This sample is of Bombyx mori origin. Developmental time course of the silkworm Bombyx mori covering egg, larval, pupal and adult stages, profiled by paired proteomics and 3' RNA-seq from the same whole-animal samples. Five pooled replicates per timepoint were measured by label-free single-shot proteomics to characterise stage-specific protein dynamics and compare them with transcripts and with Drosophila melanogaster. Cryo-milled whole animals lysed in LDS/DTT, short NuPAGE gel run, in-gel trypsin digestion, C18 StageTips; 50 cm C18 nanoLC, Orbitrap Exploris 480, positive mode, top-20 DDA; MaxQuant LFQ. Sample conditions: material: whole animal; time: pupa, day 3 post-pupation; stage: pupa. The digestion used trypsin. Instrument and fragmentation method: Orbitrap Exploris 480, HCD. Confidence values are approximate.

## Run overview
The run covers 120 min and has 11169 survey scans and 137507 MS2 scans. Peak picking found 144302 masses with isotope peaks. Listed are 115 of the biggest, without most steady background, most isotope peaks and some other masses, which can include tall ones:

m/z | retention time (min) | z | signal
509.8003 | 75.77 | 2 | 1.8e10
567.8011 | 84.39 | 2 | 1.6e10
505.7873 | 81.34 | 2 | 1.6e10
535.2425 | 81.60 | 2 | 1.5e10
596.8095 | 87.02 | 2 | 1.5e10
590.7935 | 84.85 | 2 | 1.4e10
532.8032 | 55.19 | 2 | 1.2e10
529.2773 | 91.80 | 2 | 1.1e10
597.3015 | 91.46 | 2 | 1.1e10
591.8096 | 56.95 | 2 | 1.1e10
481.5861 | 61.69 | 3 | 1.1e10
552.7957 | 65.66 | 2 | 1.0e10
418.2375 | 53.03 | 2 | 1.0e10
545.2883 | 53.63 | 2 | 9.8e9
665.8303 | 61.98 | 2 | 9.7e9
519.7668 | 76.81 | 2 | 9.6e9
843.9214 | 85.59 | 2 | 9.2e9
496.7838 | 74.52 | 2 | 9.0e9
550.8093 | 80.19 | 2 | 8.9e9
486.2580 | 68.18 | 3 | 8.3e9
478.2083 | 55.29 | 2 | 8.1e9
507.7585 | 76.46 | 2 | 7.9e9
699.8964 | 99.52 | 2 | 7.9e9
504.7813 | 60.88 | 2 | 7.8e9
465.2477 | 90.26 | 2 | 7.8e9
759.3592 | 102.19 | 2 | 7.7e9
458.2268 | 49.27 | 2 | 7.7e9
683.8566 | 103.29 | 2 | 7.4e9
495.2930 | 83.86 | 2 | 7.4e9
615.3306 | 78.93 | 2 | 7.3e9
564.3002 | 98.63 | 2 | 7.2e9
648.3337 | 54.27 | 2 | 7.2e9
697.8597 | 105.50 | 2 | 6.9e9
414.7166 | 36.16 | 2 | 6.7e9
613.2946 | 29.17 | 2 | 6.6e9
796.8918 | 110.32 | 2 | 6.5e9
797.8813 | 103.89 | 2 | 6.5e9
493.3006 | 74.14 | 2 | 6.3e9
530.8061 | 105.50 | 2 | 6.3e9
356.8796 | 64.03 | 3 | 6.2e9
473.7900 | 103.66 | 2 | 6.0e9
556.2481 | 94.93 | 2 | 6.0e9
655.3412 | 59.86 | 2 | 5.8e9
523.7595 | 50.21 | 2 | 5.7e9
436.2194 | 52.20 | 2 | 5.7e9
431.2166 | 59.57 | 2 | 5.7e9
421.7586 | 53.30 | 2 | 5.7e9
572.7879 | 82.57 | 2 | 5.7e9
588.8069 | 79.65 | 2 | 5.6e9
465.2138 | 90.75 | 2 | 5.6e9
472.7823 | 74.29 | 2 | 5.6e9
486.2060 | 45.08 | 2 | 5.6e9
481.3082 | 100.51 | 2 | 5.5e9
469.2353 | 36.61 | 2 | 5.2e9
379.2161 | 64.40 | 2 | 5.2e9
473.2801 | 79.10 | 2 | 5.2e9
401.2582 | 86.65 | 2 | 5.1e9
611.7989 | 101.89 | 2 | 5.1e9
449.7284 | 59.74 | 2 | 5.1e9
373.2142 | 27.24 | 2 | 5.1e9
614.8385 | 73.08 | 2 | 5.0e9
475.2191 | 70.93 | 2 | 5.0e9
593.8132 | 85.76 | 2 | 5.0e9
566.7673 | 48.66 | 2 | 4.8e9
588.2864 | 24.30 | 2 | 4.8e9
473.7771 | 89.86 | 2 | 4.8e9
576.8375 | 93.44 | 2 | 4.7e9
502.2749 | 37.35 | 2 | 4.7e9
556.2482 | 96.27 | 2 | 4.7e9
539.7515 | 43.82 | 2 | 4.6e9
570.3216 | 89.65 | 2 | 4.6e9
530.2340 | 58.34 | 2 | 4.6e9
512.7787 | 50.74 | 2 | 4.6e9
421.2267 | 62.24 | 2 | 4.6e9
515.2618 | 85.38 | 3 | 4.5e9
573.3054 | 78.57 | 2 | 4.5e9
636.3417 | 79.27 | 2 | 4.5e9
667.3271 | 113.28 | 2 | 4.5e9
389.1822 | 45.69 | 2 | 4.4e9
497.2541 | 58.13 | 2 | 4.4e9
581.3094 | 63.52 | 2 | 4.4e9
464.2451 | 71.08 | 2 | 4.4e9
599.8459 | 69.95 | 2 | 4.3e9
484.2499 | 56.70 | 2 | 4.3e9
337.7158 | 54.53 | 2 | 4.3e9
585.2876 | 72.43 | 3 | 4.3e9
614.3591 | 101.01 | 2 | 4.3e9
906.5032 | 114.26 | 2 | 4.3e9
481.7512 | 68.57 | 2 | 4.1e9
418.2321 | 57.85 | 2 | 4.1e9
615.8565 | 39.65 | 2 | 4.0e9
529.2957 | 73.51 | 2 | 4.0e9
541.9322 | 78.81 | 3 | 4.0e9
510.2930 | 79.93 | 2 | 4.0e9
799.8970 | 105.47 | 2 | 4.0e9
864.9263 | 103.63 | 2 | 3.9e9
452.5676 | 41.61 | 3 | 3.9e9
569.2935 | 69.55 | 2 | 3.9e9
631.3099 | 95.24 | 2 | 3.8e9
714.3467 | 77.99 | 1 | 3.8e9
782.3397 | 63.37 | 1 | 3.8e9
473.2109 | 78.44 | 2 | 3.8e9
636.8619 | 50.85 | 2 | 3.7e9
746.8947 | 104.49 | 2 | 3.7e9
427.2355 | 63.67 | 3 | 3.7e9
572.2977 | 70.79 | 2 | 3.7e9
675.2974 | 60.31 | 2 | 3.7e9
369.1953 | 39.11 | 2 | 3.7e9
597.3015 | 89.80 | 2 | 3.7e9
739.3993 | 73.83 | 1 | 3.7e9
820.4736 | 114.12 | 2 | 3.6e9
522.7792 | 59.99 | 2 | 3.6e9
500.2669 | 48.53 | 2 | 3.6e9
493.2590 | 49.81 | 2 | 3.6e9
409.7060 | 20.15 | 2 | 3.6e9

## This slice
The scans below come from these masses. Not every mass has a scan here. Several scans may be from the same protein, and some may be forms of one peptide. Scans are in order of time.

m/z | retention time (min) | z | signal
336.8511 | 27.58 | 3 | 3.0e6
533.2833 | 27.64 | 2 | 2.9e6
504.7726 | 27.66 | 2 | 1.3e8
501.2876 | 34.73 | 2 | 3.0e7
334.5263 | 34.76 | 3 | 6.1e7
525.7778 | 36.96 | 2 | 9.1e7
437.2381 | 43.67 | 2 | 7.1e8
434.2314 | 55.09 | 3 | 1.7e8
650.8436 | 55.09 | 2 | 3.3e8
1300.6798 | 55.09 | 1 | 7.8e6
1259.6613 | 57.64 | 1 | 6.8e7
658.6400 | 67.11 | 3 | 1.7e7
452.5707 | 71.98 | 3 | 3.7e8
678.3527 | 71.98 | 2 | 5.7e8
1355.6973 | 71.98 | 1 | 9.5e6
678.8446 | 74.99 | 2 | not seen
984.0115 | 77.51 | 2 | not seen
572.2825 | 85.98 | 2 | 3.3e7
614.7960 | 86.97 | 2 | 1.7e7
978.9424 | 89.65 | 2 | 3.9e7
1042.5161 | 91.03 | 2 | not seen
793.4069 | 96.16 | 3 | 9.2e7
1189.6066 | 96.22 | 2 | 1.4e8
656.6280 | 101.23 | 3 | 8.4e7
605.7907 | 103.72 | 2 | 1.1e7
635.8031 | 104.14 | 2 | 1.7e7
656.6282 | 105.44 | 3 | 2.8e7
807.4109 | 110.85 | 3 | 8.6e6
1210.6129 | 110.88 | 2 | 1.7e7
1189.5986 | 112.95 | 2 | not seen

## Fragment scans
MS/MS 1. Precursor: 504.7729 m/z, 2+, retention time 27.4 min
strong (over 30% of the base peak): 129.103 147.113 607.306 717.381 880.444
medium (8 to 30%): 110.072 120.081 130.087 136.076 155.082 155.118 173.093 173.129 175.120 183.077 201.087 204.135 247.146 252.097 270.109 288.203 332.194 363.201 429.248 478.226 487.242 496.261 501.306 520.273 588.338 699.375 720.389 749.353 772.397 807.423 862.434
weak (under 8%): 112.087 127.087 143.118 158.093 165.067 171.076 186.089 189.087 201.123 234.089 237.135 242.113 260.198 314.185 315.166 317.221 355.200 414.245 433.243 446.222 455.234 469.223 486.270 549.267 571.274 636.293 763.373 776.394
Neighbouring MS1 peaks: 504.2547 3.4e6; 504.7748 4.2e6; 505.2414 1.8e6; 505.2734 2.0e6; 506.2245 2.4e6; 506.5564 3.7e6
Suggested sequence: KYESPSGIK, 99%
Peak labels:
129.10: y1-H2O
130.09: y1-NH3
136.08: imm Y
147.11: y1
242.11: internal PSG
260.20: y2
317.22: y3
355.20: internal PSGI
496.26: prec-NH3(2+)
501.31: y5
588.34: y6
699.38: y7-H2O
717.38: y7
749.35: b7
862.43: b8
880.44: y8

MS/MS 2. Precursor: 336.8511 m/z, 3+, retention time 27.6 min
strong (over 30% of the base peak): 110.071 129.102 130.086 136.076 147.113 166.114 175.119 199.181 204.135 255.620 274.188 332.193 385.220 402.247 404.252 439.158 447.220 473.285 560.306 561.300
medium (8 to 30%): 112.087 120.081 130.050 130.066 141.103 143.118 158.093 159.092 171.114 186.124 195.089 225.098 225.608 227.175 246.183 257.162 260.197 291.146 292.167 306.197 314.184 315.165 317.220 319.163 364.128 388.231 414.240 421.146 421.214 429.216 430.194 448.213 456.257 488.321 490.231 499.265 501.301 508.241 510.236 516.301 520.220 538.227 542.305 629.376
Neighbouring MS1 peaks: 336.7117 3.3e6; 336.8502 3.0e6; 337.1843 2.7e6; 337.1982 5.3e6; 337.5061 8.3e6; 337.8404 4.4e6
Same neutral mass as scan 1, at another charge and at about the same time. The peaks in common include that scan's y1, y2, y3 and y5.
Suggested sequence: KYESPSGIK, 99%
Peak labels:
129.10: y1-H2O
130.09: y1-NH3
136.08: imm Y
147.11: y1
260.20: y2
292.17: b2
317.22: y3
404.25: y4
421.21: b3
490.23: b4-H2O
501.30: y5
508.24: b4

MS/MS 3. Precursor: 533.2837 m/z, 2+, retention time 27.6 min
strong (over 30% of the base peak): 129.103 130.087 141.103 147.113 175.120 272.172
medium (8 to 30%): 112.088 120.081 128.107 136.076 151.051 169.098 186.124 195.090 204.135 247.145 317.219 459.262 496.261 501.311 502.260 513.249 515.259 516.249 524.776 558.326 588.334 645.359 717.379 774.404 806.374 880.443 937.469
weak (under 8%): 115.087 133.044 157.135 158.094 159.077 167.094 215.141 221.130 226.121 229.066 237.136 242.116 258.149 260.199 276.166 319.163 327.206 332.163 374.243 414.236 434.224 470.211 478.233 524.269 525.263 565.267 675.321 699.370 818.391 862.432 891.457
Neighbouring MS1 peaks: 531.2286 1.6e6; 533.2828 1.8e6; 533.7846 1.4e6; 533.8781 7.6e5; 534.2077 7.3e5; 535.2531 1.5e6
Suggested sequence: K[Carbamidomethyl]YESPSGIK, 50% / [Carbamidomethyl]-KYESPSGIK, 25%
Positional isomers that this scan does not fully resolve.
Peak labels, assuming the first:
129.10: y1-H2O
130.09: y1-NH3
136.08: imm Y
147.11: y1
242.12: internal PSG
260.20: y2
317.22: y3
332.16: b2-NH3
478.23: b3
501.31: y5
524.78: prec-NH3(2+)
565.27: b4
588.33: y6
699.37: y7-H2O
717.38: y7
806.37: b7
862.43: y8-H2O
880.44: y8

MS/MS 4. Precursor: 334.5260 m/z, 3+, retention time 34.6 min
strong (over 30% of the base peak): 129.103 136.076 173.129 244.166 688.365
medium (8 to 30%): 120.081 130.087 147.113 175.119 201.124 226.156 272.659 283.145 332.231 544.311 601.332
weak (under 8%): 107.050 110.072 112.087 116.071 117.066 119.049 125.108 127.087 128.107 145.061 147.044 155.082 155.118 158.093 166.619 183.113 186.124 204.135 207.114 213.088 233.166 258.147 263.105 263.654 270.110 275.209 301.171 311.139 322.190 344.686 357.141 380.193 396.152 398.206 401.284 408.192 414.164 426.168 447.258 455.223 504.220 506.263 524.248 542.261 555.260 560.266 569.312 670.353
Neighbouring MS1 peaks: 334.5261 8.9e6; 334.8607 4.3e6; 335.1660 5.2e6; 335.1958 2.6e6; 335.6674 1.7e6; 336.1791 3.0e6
Suggested sequence: LSISGPDGKK, 99%
Peak labels:
117.07: internal SG-CO
127.09: internal GP-CO
129.10: y1-H2O
130.09: y1-NH3
145.06: internal SG
147.11: y1
155.08: internal GP
166.62: y3(2+)
173.13: a2
183.11: b2-H2O
186.12: internal GK
201.12: b2
213.09: internal PD
258.15: internal ISG
263.65: y5-H2O(2+)
270.11: internal GPD
272.66: y5(2+)
275.21: y2
301.17: y6(2+)
332.23: y3
344.69: y7(2+)
357.14: internal SGPD
398.21: internal PDGK
447.26: y4
544.31: y5
601.33: y6
688.37: y7

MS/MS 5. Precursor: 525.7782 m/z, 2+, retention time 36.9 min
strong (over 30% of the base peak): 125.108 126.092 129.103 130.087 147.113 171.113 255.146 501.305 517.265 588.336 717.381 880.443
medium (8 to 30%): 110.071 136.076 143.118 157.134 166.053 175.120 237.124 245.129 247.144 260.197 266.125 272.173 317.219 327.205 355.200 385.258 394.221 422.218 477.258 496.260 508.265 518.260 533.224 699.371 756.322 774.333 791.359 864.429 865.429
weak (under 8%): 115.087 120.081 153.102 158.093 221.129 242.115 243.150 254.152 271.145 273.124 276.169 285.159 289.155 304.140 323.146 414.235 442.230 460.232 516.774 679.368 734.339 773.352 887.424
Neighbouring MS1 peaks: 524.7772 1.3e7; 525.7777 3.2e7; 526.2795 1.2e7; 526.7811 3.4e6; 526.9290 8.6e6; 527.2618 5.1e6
Relative to scan 2, the neutral mass is about 42.01 Da heavier. Shared peaks include that scan's y1, y2, y3 and y5.
Suggested sequence: [Acetyl]-KYESPSGIK, 90%
Peak labels:
129.10: y1-H2O
130.09: y1-NH3
136.08: imm Y
143.12: a1
147.11: y1
171.11: b1
242.12: internal PSG
260.20: y2
317.22: y3
355.20: internal PSGI
501.31: y5
516.77: prec-H2O(2+)
517.27: prec-NH3(2+)
533.22: b4-NH3
588.34: y6
699.37: y7-H2O
717.38: y7
734.34: b6
773.35: b7-H2O
774.33: b7-NH3
791.36: b7
880.44: y8
887.42: b8-NH3

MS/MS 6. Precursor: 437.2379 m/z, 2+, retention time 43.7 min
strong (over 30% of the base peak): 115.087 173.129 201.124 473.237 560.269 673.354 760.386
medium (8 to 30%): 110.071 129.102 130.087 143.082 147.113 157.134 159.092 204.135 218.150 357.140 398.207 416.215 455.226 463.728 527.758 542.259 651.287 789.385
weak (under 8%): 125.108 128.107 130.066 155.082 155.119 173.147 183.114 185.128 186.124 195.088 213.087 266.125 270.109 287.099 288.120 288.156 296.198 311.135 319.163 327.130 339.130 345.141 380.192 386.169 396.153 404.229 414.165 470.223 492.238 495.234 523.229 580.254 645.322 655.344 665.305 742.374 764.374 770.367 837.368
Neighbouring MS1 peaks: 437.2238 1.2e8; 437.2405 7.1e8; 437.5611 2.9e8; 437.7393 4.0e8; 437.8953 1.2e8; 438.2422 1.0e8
Relative to scan 4, the neutral mass is about 128.09 Da lighter. Shared peaks include that scan's b2 and y1. Shifted by that mass: scan 4's y3 to 204.14 (y2 here), y4 to 319.16 (y3 here), y5 to 416.22 (y4 here), y6 to 473.24 (y5 here), y7 to 560.27 (y6 here).
Suggested sequence: LSISGPDGK, 99%
Peak labels:
129.10: y1-H2O
130.09: y1-NH3
147.11: y1
155.08: internal GP
173.13: a2
183.11: b2-H2O
186.12: y2-H2O
201.12: b2
204.14: y2
213.09: internal PD
270.11: internal GPD
288.16: internal SIS
296.20: b3-H2O
319.16: y3
327.13: internal GPDG
357.14: internal SGPD
398.21: y4-H2O
416.22: y4
455.23: y5-H2O
473.24: y5
542.26: y6-H2O
560.27: y6
655.34: y7-H2O
673.35: y7
742.37: y8-H2O
760.39: y8

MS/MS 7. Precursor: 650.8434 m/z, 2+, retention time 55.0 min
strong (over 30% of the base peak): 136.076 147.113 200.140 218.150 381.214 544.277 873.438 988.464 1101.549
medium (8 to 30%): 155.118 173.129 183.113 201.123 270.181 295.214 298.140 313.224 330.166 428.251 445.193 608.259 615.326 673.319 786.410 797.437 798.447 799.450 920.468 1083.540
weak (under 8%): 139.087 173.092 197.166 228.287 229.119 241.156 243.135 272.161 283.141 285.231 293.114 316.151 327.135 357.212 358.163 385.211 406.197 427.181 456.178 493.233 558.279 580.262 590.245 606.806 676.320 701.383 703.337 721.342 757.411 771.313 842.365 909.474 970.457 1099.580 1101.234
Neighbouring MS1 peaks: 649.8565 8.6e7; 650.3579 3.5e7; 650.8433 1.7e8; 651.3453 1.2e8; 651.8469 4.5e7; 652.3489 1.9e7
Suggested sequence: AKIDSLEYYAK, 99%
Peak labels:
136.08: imm Y
147.11: y1
183.11: b2-NH3
200.14: b2
201.12: y2-NH3
218.15: y2
229.12: internal ID
243.14: internal LE
285.23: a3
293.11: internal EY
295.21: b3-H2O
298.14: internal IDS-H2O
313.22: b3
316.15: internal IDS
327.14: internal YY
330.17: internal SLE
357.21: internal KID
381.21: y3
406.20: internal LEY
428.25: b4
445.19: internal DSLE
456.18: internal EYY
493.23: internal SLEY
544.28: y4
615.33: y10(2+)
673.32: y5
757.41: b7
786.41: y6
873.44: y7
920.47: b8
970.46: y8-H2O
988.46: y8
1083.54: b9
1101.55: y9

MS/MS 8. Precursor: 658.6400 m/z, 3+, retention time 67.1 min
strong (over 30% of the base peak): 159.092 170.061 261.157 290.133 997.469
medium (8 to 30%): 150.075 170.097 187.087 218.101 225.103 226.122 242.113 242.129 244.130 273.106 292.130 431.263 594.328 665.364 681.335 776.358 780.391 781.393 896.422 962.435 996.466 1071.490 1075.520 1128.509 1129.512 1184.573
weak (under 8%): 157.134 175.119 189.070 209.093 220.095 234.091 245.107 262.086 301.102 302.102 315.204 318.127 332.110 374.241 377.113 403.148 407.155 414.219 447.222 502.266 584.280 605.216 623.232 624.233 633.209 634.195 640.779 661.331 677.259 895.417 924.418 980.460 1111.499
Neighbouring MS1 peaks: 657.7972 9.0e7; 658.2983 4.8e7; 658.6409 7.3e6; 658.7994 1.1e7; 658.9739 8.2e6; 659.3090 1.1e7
Suggested sequence: C[Carbamidomethyl]TDVNSIIFENPHNGEK, 90%
Peak labels:
234.09: a2
262.09: b2
377.11: b3
447.22: y4
584.28: y5
677.26: b6
681.34: y6
924.42: y8
1071.49: y9
1184.57: y10

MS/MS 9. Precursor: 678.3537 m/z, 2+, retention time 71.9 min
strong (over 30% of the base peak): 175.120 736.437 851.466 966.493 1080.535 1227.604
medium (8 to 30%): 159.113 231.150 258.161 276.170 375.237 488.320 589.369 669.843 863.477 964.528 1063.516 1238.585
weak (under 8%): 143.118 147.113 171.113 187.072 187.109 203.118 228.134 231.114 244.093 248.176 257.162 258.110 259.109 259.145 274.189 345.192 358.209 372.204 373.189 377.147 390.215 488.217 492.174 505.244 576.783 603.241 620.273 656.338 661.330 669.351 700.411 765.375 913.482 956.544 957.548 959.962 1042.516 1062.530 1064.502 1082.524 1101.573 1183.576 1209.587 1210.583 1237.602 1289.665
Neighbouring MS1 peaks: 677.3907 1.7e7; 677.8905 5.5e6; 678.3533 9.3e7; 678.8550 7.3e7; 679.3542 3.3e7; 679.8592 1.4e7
Suggested sequence: KFNDDFTLTVR, 99%
Peak labels:
175.12: y1
248.18: a2
257.16: y2-NH3
258.16: b2-H2O
259.15: b2-NH3
274.19: y2
276.17: b2
358.21: y3-NH3
372.20: b3-H2O
373.19: b3-NH3
375.24: y3
377.15: internal FND
390.22: b3
488.22: b4-NH3
488.32: y4
492.17: internal FNDD
505.24: b4
589.37: y5
603.24: b5-NH3
620.27: b5
669.35: prec-H2O(2+)
669.84: prec-NH3(2+)
736.44: y6
851.47: y7
966.49: y8
1062.53: y9-H2O
1063.52: y9-NH3
1064.50: b9-H2O
1080.54: y9
1082.52: b9
1209.59: y10-H2O
1210.58: y10-NH3
1227.60: y10

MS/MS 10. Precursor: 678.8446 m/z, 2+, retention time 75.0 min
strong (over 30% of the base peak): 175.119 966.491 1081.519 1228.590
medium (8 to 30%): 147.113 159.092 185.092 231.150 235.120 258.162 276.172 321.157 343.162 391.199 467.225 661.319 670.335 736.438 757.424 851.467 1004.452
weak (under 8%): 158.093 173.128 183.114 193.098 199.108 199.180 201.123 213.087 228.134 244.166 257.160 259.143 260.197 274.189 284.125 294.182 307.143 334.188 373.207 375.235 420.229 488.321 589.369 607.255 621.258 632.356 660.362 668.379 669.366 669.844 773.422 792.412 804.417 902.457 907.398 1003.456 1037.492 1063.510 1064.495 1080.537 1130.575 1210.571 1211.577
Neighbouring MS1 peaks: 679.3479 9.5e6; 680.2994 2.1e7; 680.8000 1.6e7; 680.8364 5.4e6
Relative to scan 9, the neutral mass is about 0.98 Da heavier. Recurring here: that scan's y1, y2, y3, y4, y5, y6, y7 and y8. Shifted by that mass: that scan's b3 to 391.20, b5 to 621.26, y9 to 1081.52, y10 to 1228.59.
Suggested sequence: KFN[Deamidated]DDFTLTVR, 99%
Peak labels:
158.09: y1-NH3
173.13: internal TV-CO
175.12: y1
183.11: internal TV-H2O
201.12: internal TV
257.16: y2-NH3
258.16: b2-H2O
259.14: b2-NH3
274.19: y2
276.17: b2
375.24: y3
391.20: b3
488.32: y4
589.37: y5
621.26: b5
669.84: prec-H2O(2+)
670.34: prec-NH3(2+)
736.44: y6
851.47: y7
966.49: y8
1063.51: y9-H2O
1064.50: y9-NH3
1081.52: y9
1210.57: y10-H2O
1211.58: y10-H2O isotope
1228.59: y10

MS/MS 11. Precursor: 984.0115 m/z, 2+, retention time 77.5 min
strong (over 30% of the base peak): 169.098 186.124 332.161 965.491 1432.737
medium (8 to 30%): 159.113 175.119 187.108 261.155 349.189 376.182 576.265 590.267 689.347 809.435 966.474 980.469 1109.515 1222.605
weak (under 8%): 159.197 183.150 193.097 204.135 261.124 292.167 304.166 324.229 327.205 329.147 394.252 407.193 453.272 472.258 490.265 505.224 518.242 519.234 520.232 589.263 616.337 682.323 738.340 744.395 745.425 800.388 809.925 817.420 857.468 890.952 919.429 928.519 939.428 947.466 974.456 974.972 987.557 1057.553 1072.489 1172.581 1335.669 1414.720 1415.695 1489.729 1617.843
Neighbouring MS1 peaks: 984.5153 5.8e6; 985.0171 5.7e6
Suggested sequence: SVYK[Carbamidomethyl]PILEYQLAEDGGK, 75%
Peak labels:
159.11: a2
169.10: b2-H2O
186.12: y2-H2O
187.11: b2
204.14: y2
261.16: y3
324.23: internal PIL
332.16: b3-H2O
349.19: internal YK[Carbamidomethyl]
376.18: y4
453.27: internal PILE
505.22: y5
576.27: y6
616.34: internal PILEY
689.35: y7
744.40: internal PILEYQ
745.43: b6
800.39: y8-NH3
809.44: y14(2+)
817.42: y8
890.95: y15(2+)
980.47: y9
987.56: b8
1109.52: y10
1222.61: y11
1335.67: y12
1414.72: y13-H2O
1415.70: y13-NH3
1432.74: y13
1617.84: y14

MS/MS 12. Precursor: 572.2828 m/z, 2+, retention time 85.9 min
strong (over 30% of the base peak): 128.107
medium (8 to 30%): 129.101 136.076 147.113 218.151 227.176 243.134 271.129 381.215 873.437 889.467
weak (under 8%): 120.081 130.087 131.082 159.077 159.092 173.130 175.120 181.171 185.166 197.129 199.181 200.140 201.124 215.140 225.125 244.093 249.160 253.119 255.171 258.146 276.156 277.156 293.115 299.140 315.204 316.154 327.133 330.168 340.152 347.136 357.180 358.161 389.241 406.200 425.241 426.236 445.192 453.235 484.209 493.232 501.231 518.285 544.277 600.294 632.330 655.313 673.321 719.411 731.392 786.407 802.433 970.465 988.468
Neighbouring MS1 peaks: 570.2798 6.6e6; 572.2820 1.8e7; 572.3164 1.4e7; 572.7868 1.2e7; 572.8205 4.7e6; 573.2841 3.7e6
Compared with scan 7, this peptide measures about 157.12 Da lighter. Recurring here: that scan's y1, y2, y3, y4, y5, y6, y7 and y8. Shifted by that mass: scan 7's b4 to 271.13 (b2 here), b7 to 600.29 (b5 here).
Suggested sequence: [Acetyl]-IDSLEYYAK, 90%
Peak labels:
128.11: a1
129.10: y1-H2O
130.09: y1-NH3
136.08: imm Y
147.11: y1
200.14: y2-H2O
201.12: y2-NH3
218.15: y2
243.13: a2
253.12: b2-H2O
271.13: b2
293.12: internal EY
299.14: internal YY-CO
316.15: internal DSL
327.13: internal YY
330.17: a3
340.15: b3-H2O
358.16: b3
381.22: y3
406.20: internal LEY
445.19: internal DSLE
453.24: b4-H2O
493.23: internal SLEY
544.28: y4
600.29: b5
655.31: y5-H2O
673.32: y5
786.41: y6
873.44: y7
988.47: y8

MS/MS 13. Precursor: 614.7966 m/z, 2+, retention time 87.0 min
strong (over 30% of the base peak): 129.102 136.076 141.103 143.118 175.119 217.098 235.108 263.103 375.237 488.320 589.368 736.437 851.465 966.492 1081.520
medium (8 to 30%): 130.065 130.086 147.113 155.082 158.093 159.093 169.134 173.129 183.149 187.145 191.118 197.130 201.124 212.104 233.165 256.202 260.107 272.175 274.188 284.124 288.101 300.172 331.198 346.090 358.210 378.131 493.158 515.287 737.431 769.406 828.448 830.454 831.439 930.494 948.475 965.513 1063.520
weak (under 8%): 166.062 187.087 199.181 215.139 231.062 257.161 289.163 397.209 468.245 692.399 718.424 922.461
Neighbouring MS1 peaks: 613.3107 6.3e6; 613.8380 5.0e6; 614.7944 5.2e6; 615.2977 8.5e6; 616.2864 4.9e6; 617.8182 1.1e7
Relative to scan 10, this peptide measures about 128.10 Da lighter. The peaks in common include that scan's y2, y3, y4, y5, y6, y7, y8 and y9. Moved by the same mass: scan 10's b3 to 263.10 (b2 here), b5 to 493.16 (b4 here).
Suggested sequence: FN[Deamidated]DDFTLTVR, 99%
Peak labels:
158.09: y1-NH3
173.13: internal TV-CO
175.12: y1
187.15: internal TL-CO
197.13: internal TL-H2O
201.12: internal TV
215.14: internal TL
231.06: internal N[Deamidated]D
235.11: a2
257.16: y2-NH3
263.10: b2
274.19: y2
346.09: internal N[Deamidated]DD
358.21: y3-NH3
375.24: y3
378.13: b3
488.32: y4
493.16: b4
589.37: y5
718.42: y6-H2O
736.44: y6
851.47: y7
948.48: y8-H2O
966.49: y8
1081.52: y9

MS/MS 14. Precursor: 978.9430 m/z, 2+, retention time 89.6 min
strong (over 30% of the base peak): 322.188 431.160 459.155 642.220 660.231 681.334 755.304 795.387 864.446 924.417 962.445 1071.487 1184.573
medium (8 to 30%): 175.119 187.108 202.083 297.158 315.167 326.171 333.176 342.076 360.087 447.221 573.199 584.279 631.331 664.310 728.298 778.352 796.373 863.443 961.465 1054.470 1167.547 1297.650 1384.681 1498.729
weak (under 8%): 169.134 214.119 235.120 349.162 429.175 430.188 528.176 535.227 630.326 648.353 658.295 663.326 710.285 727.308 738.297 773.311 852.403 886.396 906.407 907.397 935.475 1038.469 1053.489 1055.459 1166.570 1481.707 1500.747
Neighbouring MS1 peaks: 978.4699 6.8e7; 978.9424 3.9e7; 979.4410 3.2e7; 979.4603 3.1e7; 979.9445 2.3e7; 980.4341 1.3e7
Relative to scan 8, the neutral mass is about 17.03 Da lighter. Shared peaks include scan 8's y4, y5, y6, y8, y9 and y10. Shifted by that mass: that scan's b3 to 360.09, b6 to 660.23.
Suggested sequence: C[Pyro-carbamidomethyl]TDVNSIIFENPHNGEK, 70%
Peak labels:
202.08: internal NS
214.12: internal VN
235.12: internal PH
315.17: y3-H2O
333.18: y3
342.08: b3-H2O
349.16: internal NPH
360.09: b3
430.19: y4-NH3
431.16: a4
447.22: y4
459.16: b4
535.23: internal PHNGE
573.20: b5
584.28: y5
642.22: b6-H2O
660.23: b6
663.33: y6-H2O
664.31: y6-NH3
681.33: y6
755.30: b7-H2O
773.31: b7
778.35: y7-NH3
886.40: b8
906.41: y8-H2O
907.40: y8-NH3
924.42: y8
1053.49: y9-H2O
1054.47: y9-NH3
1071.49: y9
1166.57: y10-H2O
1167.55: y10-NH3
1184.57: y10
1297.65: y11
1384.68: y12
1481.71: y13-NH3
1498.73: y13

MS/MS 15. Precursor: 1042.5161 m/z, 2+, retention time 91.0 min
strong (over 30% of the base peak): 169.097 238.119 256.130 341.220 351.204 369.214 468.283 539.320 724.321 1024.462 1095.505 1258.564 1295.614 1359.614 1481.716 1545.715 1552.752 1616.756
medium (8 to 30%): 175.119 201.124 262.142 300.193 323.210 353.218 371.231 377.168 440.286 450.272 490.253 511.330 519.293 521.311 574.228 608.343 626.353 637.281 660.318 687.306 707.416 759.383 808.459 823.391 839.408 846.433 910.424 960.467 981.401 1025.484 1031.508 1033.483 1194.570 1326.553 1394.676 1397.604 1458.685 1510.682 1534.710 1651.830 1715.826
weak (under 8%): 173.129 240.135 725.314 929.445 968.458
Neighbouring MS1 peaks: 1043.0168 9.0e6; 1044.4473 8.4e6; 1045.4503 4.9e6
Suggested sequence: PASLVASVTYANSVSM[Oxidation]LDDK, 99%
Peak labels:
169.10: b2
173.13: internal SL-CO
201.12: internal SL
238.12: b3-H2O
256.13: b3
262.14: y2
300.19: internal SLV
341.22: a4
351.20: b4-H2O
369.21: b4
371.23: internal ASLV
377.17: y3
440.29: a5
450.27: b5-H2O
468.28: b5
490.25: y4
511.33: a6
521.31: b6-H2O
539.32: b6
608.34: b7-H2O
626.35: b7
660.32: y6-CH4SO
707.42: b8-H2O
724.32: y6
808.46: b9-H2O
823.39: y7
910.42: y8
960.47: y9-CH4SO
1024.46: y9
1031.51: y10-CH4SO
1095.51: y10
1194.57: y11-CH4SO
1258.56: y11
1295.61: y12-CH4SO
1359.61: y12
1458.69: y13
1481.72: y14-CH4SO
1545.72: y14
1552.75: y15-CH4SO
1616.76: y15
1651.83: y16-CH4SO
1715.83: y16

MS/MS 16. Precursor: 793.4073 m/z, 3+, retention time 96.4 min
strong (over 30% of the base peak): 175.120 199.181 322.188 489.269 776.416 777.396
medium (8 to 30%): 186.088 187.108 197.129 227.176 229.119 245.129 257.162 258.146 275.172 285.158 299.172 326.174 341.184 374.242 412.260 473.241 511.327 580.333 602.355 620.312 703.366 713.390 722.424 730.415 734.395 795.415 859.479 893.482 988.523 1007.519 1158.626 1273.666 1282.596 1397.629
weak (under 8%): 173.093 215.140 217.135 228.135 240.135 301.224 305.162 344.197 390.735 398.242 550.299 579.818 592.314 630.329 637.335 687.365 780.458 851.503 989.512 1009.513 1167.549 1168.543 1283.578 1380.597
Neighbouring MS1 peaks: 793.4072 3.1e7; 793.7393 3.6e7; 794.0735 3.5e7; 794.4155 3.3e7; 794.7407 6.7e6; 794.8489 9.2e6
Suggested sequence: LLGQVSVTALDNC[Carbamidomethyl]NYQLDVQK, 99%
Peak labels:
199.18: a2
227.18: b2
257.16: y2-H2O
258.15: y2-NH3
275.17: y2
285.16: internal GQV
299.17: internal LGQ
374.24: y3
398.24: internal LGQV
412.26: b4
489.27: y4
511.33: b5
602.36: y5
713.39: y6-NH3
730.42: y6
780.46: b8-H2O
851.50: b9-H2O
893.48: y7
989.51: y8-H2O
1007.52: y8
1167.55: y9
1168.54: y9 isotope

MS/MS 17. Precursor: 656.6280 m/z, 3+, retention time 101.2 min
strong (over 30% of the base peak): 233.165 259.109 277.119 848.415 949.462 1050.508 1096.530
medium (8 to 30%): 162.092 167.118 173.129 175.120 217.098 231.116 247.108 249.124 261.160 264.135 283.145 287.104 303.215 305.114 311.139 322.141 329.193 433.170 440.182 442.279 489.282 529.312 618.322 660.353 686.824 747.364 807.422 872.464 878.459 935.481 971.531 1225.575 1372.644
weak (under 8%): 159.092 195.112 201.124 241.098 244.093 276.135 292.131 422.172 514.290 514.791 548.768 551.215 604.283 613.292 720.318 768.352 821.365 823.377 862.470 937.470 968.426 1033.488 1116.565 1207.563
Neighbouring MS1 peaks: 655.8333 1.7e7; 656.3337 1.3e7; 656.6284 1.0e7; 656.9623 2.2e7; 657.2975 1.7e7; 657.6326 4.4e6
Suggested sequence: [Acetyl]-DFQYFEFTTEEADRK, 70%
Peak labels:
249.12: internal FT
264.14: internal QY-CO
276.14: internal FQ
277.12: a2
283.15: internal YF-CO
287.10: b2-H2O
292.13: internal QY
303.22: y2
305.11: b2
311.14: internal YF
422.17: internal YFE-H2O
433.17: b3
440.18: internal YFE
489.28: y4
548.77: y9(2+)
604.28: y10-H2O(2+)
613.29: y10(2+)
618.32: y5
686.82: y11(2+)
747.36: y6
768.35: y12(2+)
823.38: y13-H2O(2+)
848.42: y7
949.46: y8
1096.53: y9
1207.56: y10-H2O
1225.58: y10
1372.64: y11

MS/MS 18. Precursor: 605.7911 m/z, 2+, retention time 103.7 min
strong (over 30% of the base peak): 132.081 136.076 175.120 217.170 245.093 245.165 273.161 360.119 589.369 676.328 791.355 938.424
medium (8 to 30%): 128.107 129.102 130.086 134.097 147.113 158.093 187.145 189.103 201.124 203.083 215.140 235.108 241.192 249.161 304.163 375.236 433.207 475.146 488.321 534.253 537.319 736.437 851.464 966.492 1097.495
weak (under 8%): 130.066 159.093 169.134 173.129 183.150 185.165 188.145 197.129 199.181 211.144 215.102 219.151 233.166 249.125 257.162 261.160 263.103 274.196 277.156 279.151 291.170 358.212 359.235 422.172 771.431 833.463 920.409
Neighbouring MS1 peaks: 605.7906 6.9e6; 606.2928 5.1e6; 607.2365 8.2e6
Relative to scan 13, this peptide measures about 18.01 Da lighter. Recurring here: scan 13's y1, y3, y4, y5, y6, y7 and y8. Moved by the same mass: that scan's b2 to 245.09, b3 to 360.12, b4 to 475.15.
Suggested sequence: FN[Ammonia-loss]DDFTLTVR, 75%
Peak labels:
158.09: y1-NH3
175.12: y1
245.09: b2
257.16: y2-NH3
358.21: y3-NH3
360.12: b3
375.24: y3
475.15: b4
488.32: y4
589.37: y5
736.44: y6
851.46: y7
966.49: y8

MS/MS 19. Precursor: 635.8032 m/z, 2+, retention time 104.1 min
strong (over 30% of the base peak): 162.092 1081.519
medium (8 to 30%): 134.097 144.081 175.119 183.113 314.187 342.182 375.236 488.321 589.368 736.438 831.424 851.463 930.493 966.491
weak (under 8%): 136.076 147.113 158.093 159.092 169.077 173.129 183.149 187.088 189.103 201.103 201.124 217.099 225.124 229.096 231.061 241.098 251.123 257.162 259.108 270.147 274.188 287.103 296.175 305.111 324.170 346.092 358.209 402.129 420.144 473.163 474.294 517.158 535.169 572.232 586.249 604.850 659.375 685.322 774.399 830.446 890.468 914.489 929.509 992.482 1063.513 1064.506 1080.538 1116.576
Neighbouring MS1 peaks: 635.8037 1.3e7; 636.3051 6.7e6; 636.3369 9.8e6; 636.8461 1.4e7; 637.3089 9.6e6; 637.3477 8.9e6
Compared with scan 13, the neutral mass is about 42.01 Da heavier. Recurring here: that scan's y1, y2, y3, y4, y5, y6, y7 and y8.
Suggested sequence: [Carbamyl]-FNDDFTLTVR, 90%
Peak labels:
158.09: y1-NH3
175.12: y1
257.16: y2-NH3
274.19: y2
358.21: y3-NH3
375.24: y3
488.32: y4
589.37: y5
736.44: y6
851.46: y7
966.49: y8
1063.51: y9-NH3
1080.54: y9

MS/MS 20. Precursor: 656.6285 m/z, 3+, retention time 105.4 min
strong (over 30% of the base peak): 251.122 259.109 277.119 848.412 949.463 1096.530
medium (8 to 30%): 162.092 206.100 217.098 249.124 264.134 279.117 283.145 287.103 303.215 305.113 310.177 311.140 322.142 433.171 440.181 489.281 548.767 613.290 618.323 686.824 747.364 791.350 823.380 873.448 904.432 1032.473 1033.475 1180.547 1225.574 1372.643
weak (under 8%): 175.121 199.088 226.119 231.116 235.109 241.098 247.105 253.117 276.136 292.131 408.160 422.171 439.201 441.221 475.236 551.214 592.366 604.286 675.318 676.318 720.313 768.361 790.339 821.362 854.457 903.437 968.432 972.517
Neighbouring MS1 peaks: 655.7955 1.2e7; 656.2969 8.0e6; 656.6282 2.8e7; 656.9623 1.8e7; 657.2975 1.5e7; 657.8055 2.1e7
Suggested sequence: [Acetyl]-DFQYFEFTTEEADRK, 80%
Peak labels:
231.12: internal FT-H2O
249.12: internal FT
264.13: internal QY-CO
276.14: internal FQ
277.12: a2
283.15: internal YF-CO
287.10: b2-H2O
292.13: internal QY
303.22: y2
305.11: b2
311.14: internal YF
422.17: internal YFE-H2O
433.17: b3
439.20: internal FQY
440.18: internal YFE
475.24: y8(2+)
489.28: y4
548.77: y9(2+)
604.29: y10-H2O(2+)
613.29: y10(2+)
618.32: y5
686.82: y11(2+)
747.36: y6
768.36: y12(2+)
823.38: y13-H2O(2+)
848.41: y7
949.46: y8
1096.53: y9
1225.57: y10
1372.64: y11

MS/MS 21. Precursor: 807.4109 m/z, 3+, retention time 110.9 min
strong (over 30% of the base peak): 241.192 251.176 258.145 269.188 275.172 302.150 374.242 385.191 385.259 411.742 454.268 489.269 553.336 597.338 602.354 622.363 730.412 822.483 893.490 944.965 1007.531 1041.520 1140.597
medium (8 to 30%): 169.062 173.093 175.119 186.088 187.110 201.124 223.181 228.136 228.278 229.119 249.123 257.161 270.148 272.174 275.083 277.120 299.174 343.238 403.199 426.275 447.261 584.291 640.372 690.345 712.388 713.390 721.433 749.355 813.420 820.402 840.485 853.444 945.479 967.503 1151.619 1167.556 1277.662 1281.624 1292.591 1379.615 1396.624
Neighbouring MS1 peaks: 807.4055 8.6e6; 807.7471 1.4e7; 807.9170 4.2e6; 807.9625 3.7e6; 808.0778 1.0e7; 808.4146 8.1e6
Against scan 16, this peptide measures about 42.01 Da heavier. The peaks in common include that scan's y2, y3, y4, y5, y6, y8 and y9. Shifted by that mass: scan 16's b2 to 269.19, b4 to 454.27, b5 to 553.34.
Suggested sequence: [Acetyl]-LLGQVSVTALDNC[Carbamidomethyl]NYQLDVQK, 85%
Peak labels:
173.09: internal TA
186.09: internal GQ
187.11: internal VS
201.12: internal VT
228.14: internal QV
229.12: internal LD
241.19: a2
251.18: b2-H2O
257.16: y2-H2O
258.15: y2-NH3
269.19: b2
275.08: internal NC[Carbamidomethyl]
275.17: y2
299.17: internal LGQ
374.24: y3
426.28: a4
454.27: b4
489.27: y4
553.34: b5
602.35: y5
622.36: b6-H2O
640.37: b6
713.39: y6-NH3
721.43: b7-H2O
730.41: y6
822.48: b8-H2O
840.49: b8
1007.53: y8
1167.56: y9
1396.62: y11

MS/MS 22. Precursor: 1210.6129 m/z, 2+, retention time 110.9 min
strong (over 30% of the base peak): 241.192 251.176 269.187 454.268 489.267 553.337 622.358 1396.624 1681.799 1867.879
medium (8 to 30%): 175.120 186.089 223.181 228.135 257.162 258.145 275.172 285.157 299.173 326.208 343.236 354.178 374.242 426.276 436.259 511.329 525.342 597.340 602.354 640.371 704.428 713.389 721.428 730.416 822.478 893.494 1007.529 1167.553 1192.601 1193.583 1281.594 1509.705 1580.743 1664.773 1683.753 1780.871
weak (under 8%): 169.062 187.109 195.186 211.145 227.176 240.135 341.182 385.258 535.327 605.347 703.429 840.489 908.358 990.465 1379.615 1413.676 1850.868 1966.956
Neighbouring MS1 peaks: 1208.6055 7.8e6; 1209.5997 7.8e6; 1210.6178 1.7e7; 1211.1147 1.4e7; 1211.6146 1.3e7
The same neutral mass as scan 21, in a different charge state and at about the same time. Recurring here: scan 21's y2, y3, y4, y5, y6, y8, y9 and y11.
Suggested sequence: [Acetyl]-LLGQVSVTALDNC[Carbamidomethyl]NYQLDVQK, 75%
Peak labels:
186.09: internal GQ
187.11: internal VS
228.14: internal QV
241.19: a2
251.18: b2-H2O
257.16: y2-H2O
258.15: y2-NH3
269.19: b2
275.17: y2
285.16: internal GQV
299.17: internal LGQ
326.21: b3
374.24: y3
426.28: a4
436.26: b4-H2O
454.27: b4
489.27: y4
525.34: a5
535.33: b5-H2O
553.34: b5
602.35: y5
622.36: b6-H2O
640.37: b6
713.39: y6-NH3
721.43: b7-H2O
730.42: y6
822.48: b8-H2O
840.49: b8
1007.53: y8
1167.55: y9
1281.59: y10
1396.62: y11
1509.71: y12
1580.74: y13
1664.77: y14-NH3
1681.80: y14
1780.87: y15
1850.87: y16-NH3
1867.88: y16
1966.96: y17

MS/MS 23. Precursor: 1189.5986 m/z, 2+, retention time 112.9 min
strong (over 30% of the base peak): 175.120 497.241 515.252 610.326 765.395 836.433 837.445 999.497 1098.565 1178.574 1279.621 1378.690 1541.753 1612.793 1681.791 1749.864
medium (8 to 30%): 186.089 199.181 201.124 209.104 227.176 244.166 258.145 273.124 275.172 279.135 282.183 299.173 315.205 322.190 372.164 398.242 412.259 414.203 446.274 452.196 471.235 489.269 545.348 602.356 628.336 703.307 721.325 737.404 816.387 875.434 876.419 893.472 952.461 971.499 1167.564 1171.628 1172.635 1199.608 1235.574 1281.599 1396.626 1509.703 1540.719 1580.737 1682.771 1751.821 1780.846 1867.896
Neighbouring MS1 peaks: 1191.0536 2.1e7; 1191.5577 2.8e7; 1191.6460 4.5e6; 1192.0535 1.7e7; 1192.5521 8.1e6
Same neutral mass as scan 16, at another charge, but 17 min later. The peaks in common include scan 16's b2, b4, y2, y4, y5, y7 and y9.
Suggested sequence: LLGQVSVTALDNC[Carbamidomethyl]NYQLDVQK, 90%
Peak labels:
199.18: a2
227.18: b2
258.15: y2-NH3
275.17: y2
412.26: b4
489.27: y4
602.36: y5
893.47: y7
1167.56: y9
1281.60: y10
1396.63: y11
1509.70: y12
1580.74: y13
1681.79: y14
1780.85: y15
1867.90: y16

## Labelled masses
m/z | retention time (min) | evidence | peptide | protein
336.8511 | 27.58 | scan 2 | KYESPSGIK | Apolipophorins (A0A8R2AHC4)
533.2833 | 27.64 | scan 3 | K[Carbamidomethyl]YESPSGIK (only a guess) | Apolipophorins (A0A8R2AHC4), if the peptide is right
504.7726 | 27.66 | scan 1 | KYESPSGIK | Apolipophorins (A0A8R2AHC4)
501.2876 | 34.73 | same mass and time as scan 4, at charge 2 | LSISGPDGKK | Apolipophorins (A0A8R2AHC4)
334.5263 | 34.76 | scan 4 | LSISGPDGKK | Apolipophorins (A0A8R2AHC4)
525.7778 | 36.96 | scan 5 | [Acetyl]-KYESPSGIK | Apolipophorins (A0A8R2AHC4)
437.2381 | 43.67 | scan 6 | LSISGPDGK | Apolipophorins (A0A8R2AHC4)
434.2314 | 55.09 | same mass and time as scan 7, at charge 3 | AKIDSLEYYAK | a variant or close relative of Apolipophorins (A0A8R2AHC4)
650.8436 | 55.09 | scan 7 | AKIDSLEYYAK | a variant or close relative of Apolipophorins (A0A8R2AHC4)
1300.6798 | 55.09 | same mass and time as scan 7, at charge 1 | AKIDSLEYYAK | a variant or close relative of Apolipophorins (A0A8R2AHC4)
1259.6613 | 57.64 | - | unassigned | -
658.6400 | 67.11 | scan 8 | C[Carbamidomethyl]TDVNSIIFENPHNGEK | a variant or close relative of Apolipophorins (A0A8R2AHC4)
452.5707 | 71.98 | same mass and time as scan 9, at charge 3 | KFNDDFTLTVR | a variant or close relative of Apolipophorins (A0A8R2AHC4)
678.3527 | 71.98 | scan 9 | KFNDDFTLTVR | a variant or close relative of Apolipophorins (A0A8R2AHC4)
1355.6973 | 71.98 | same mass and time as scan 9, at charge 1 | KFNDDFTLTVR | a variant or close relative of Apolipophorins (A0A8R2AHC4)
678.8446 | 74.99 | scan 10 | KFN[Deamidated]DDFTLTVR | a variant or close relative of Apolipophorins (A0A8R2AHC4)
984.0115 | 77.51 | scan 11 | SVYK[Carbamidomethyl]PILEYQLAEDGGK (uncertain) | a variant or close relative of Apolipophorins (A0A8R2AHC4), if the peptide is right
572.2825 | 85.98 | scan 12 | [Acetyl]-IDSLEYYAK | a variant or close relative of Apolipophorins (A0A8R2AHC4)
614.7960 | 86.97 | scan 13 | FN[Deamidated]DDFTLTVR | a variant or close relative of Apolipophorins (A0A8R2AHC4)
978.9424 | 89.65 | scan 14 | C[Pyro-carbamidomethyl]TDVNSIIFENPHNGEK (uncertain) | a variant or close relative of Apolipophorins (A0A8R2AHC4), if the peptide is right
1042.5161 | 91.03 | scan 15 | PASLVASVTYANSVSM[Oxidation]LDDK | a variant or close relative of Apolipophorins (A0A8R2AHC4)
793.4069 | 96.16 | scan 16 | LLGQVSVTALDNC[Carbamidomethyl]NYQLDVQK | Apolipophorins (A0A8R2AHC4)
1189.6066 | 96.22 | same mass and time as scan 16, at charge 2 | LLGQVSVTALDNC[Carbamidomethyl]NYQLDVQK | Apolipophorins (A0A8R2AHC4)
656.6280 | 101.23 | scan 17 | [Acetyl]-DFQYFEFTTEEADRK (uncertain) | a variant or close relative of Apolipophorins (A0A8R2AHC4), if the peptide is right
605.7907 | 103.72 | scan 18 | FN[Ammonia-loss]DDFTLTVR (uncertain) | a variant or close relative of Apolipophorins (A0A8R2AHC4), if the peptide is right
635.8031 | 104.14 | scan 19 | [Carbamyl]-FNDDFTLTVR | a variant or close relative of Apolipophorins (A0A8R2AHC4)
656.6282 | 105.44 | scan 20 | [Acetyl]-DFQYFEFTTEEADRK (uncertain) | a variant or close relative of Apolipophorins (A0A8R2AHC4), if the peptide is right
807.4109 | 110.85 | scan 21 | [Acetyl]-LLGQVSVTALDNC[Carbamidomethyl]NYQLDVQK | Apolipophorins (A0A8R2AHC4)
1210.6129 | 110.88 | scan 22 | [Acetyl]-LLGQVSVTALDNC[Carbamidomethyl]NYQLDVQK (uncertain) | Apolipophorins (A0A8R2AHC4), if the peptide is right
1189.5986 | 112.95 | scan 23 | LLGQVSVTALDNC[Carbamidomethyl]NYQLDVQK | Apolipophorins (A0A8R2AHC4)

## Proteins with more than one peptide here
- Scans 1, 2, 4, 5, 6, 7, 8, 9, 10, 12, 13, 15, 16, 19, 21 and 23: 10 peptides of Apolipophorins (A0A8R2AHC4) or of its close relatives. Scans 3, 11, 14, 17, 18, 20 and 22 may belong here too.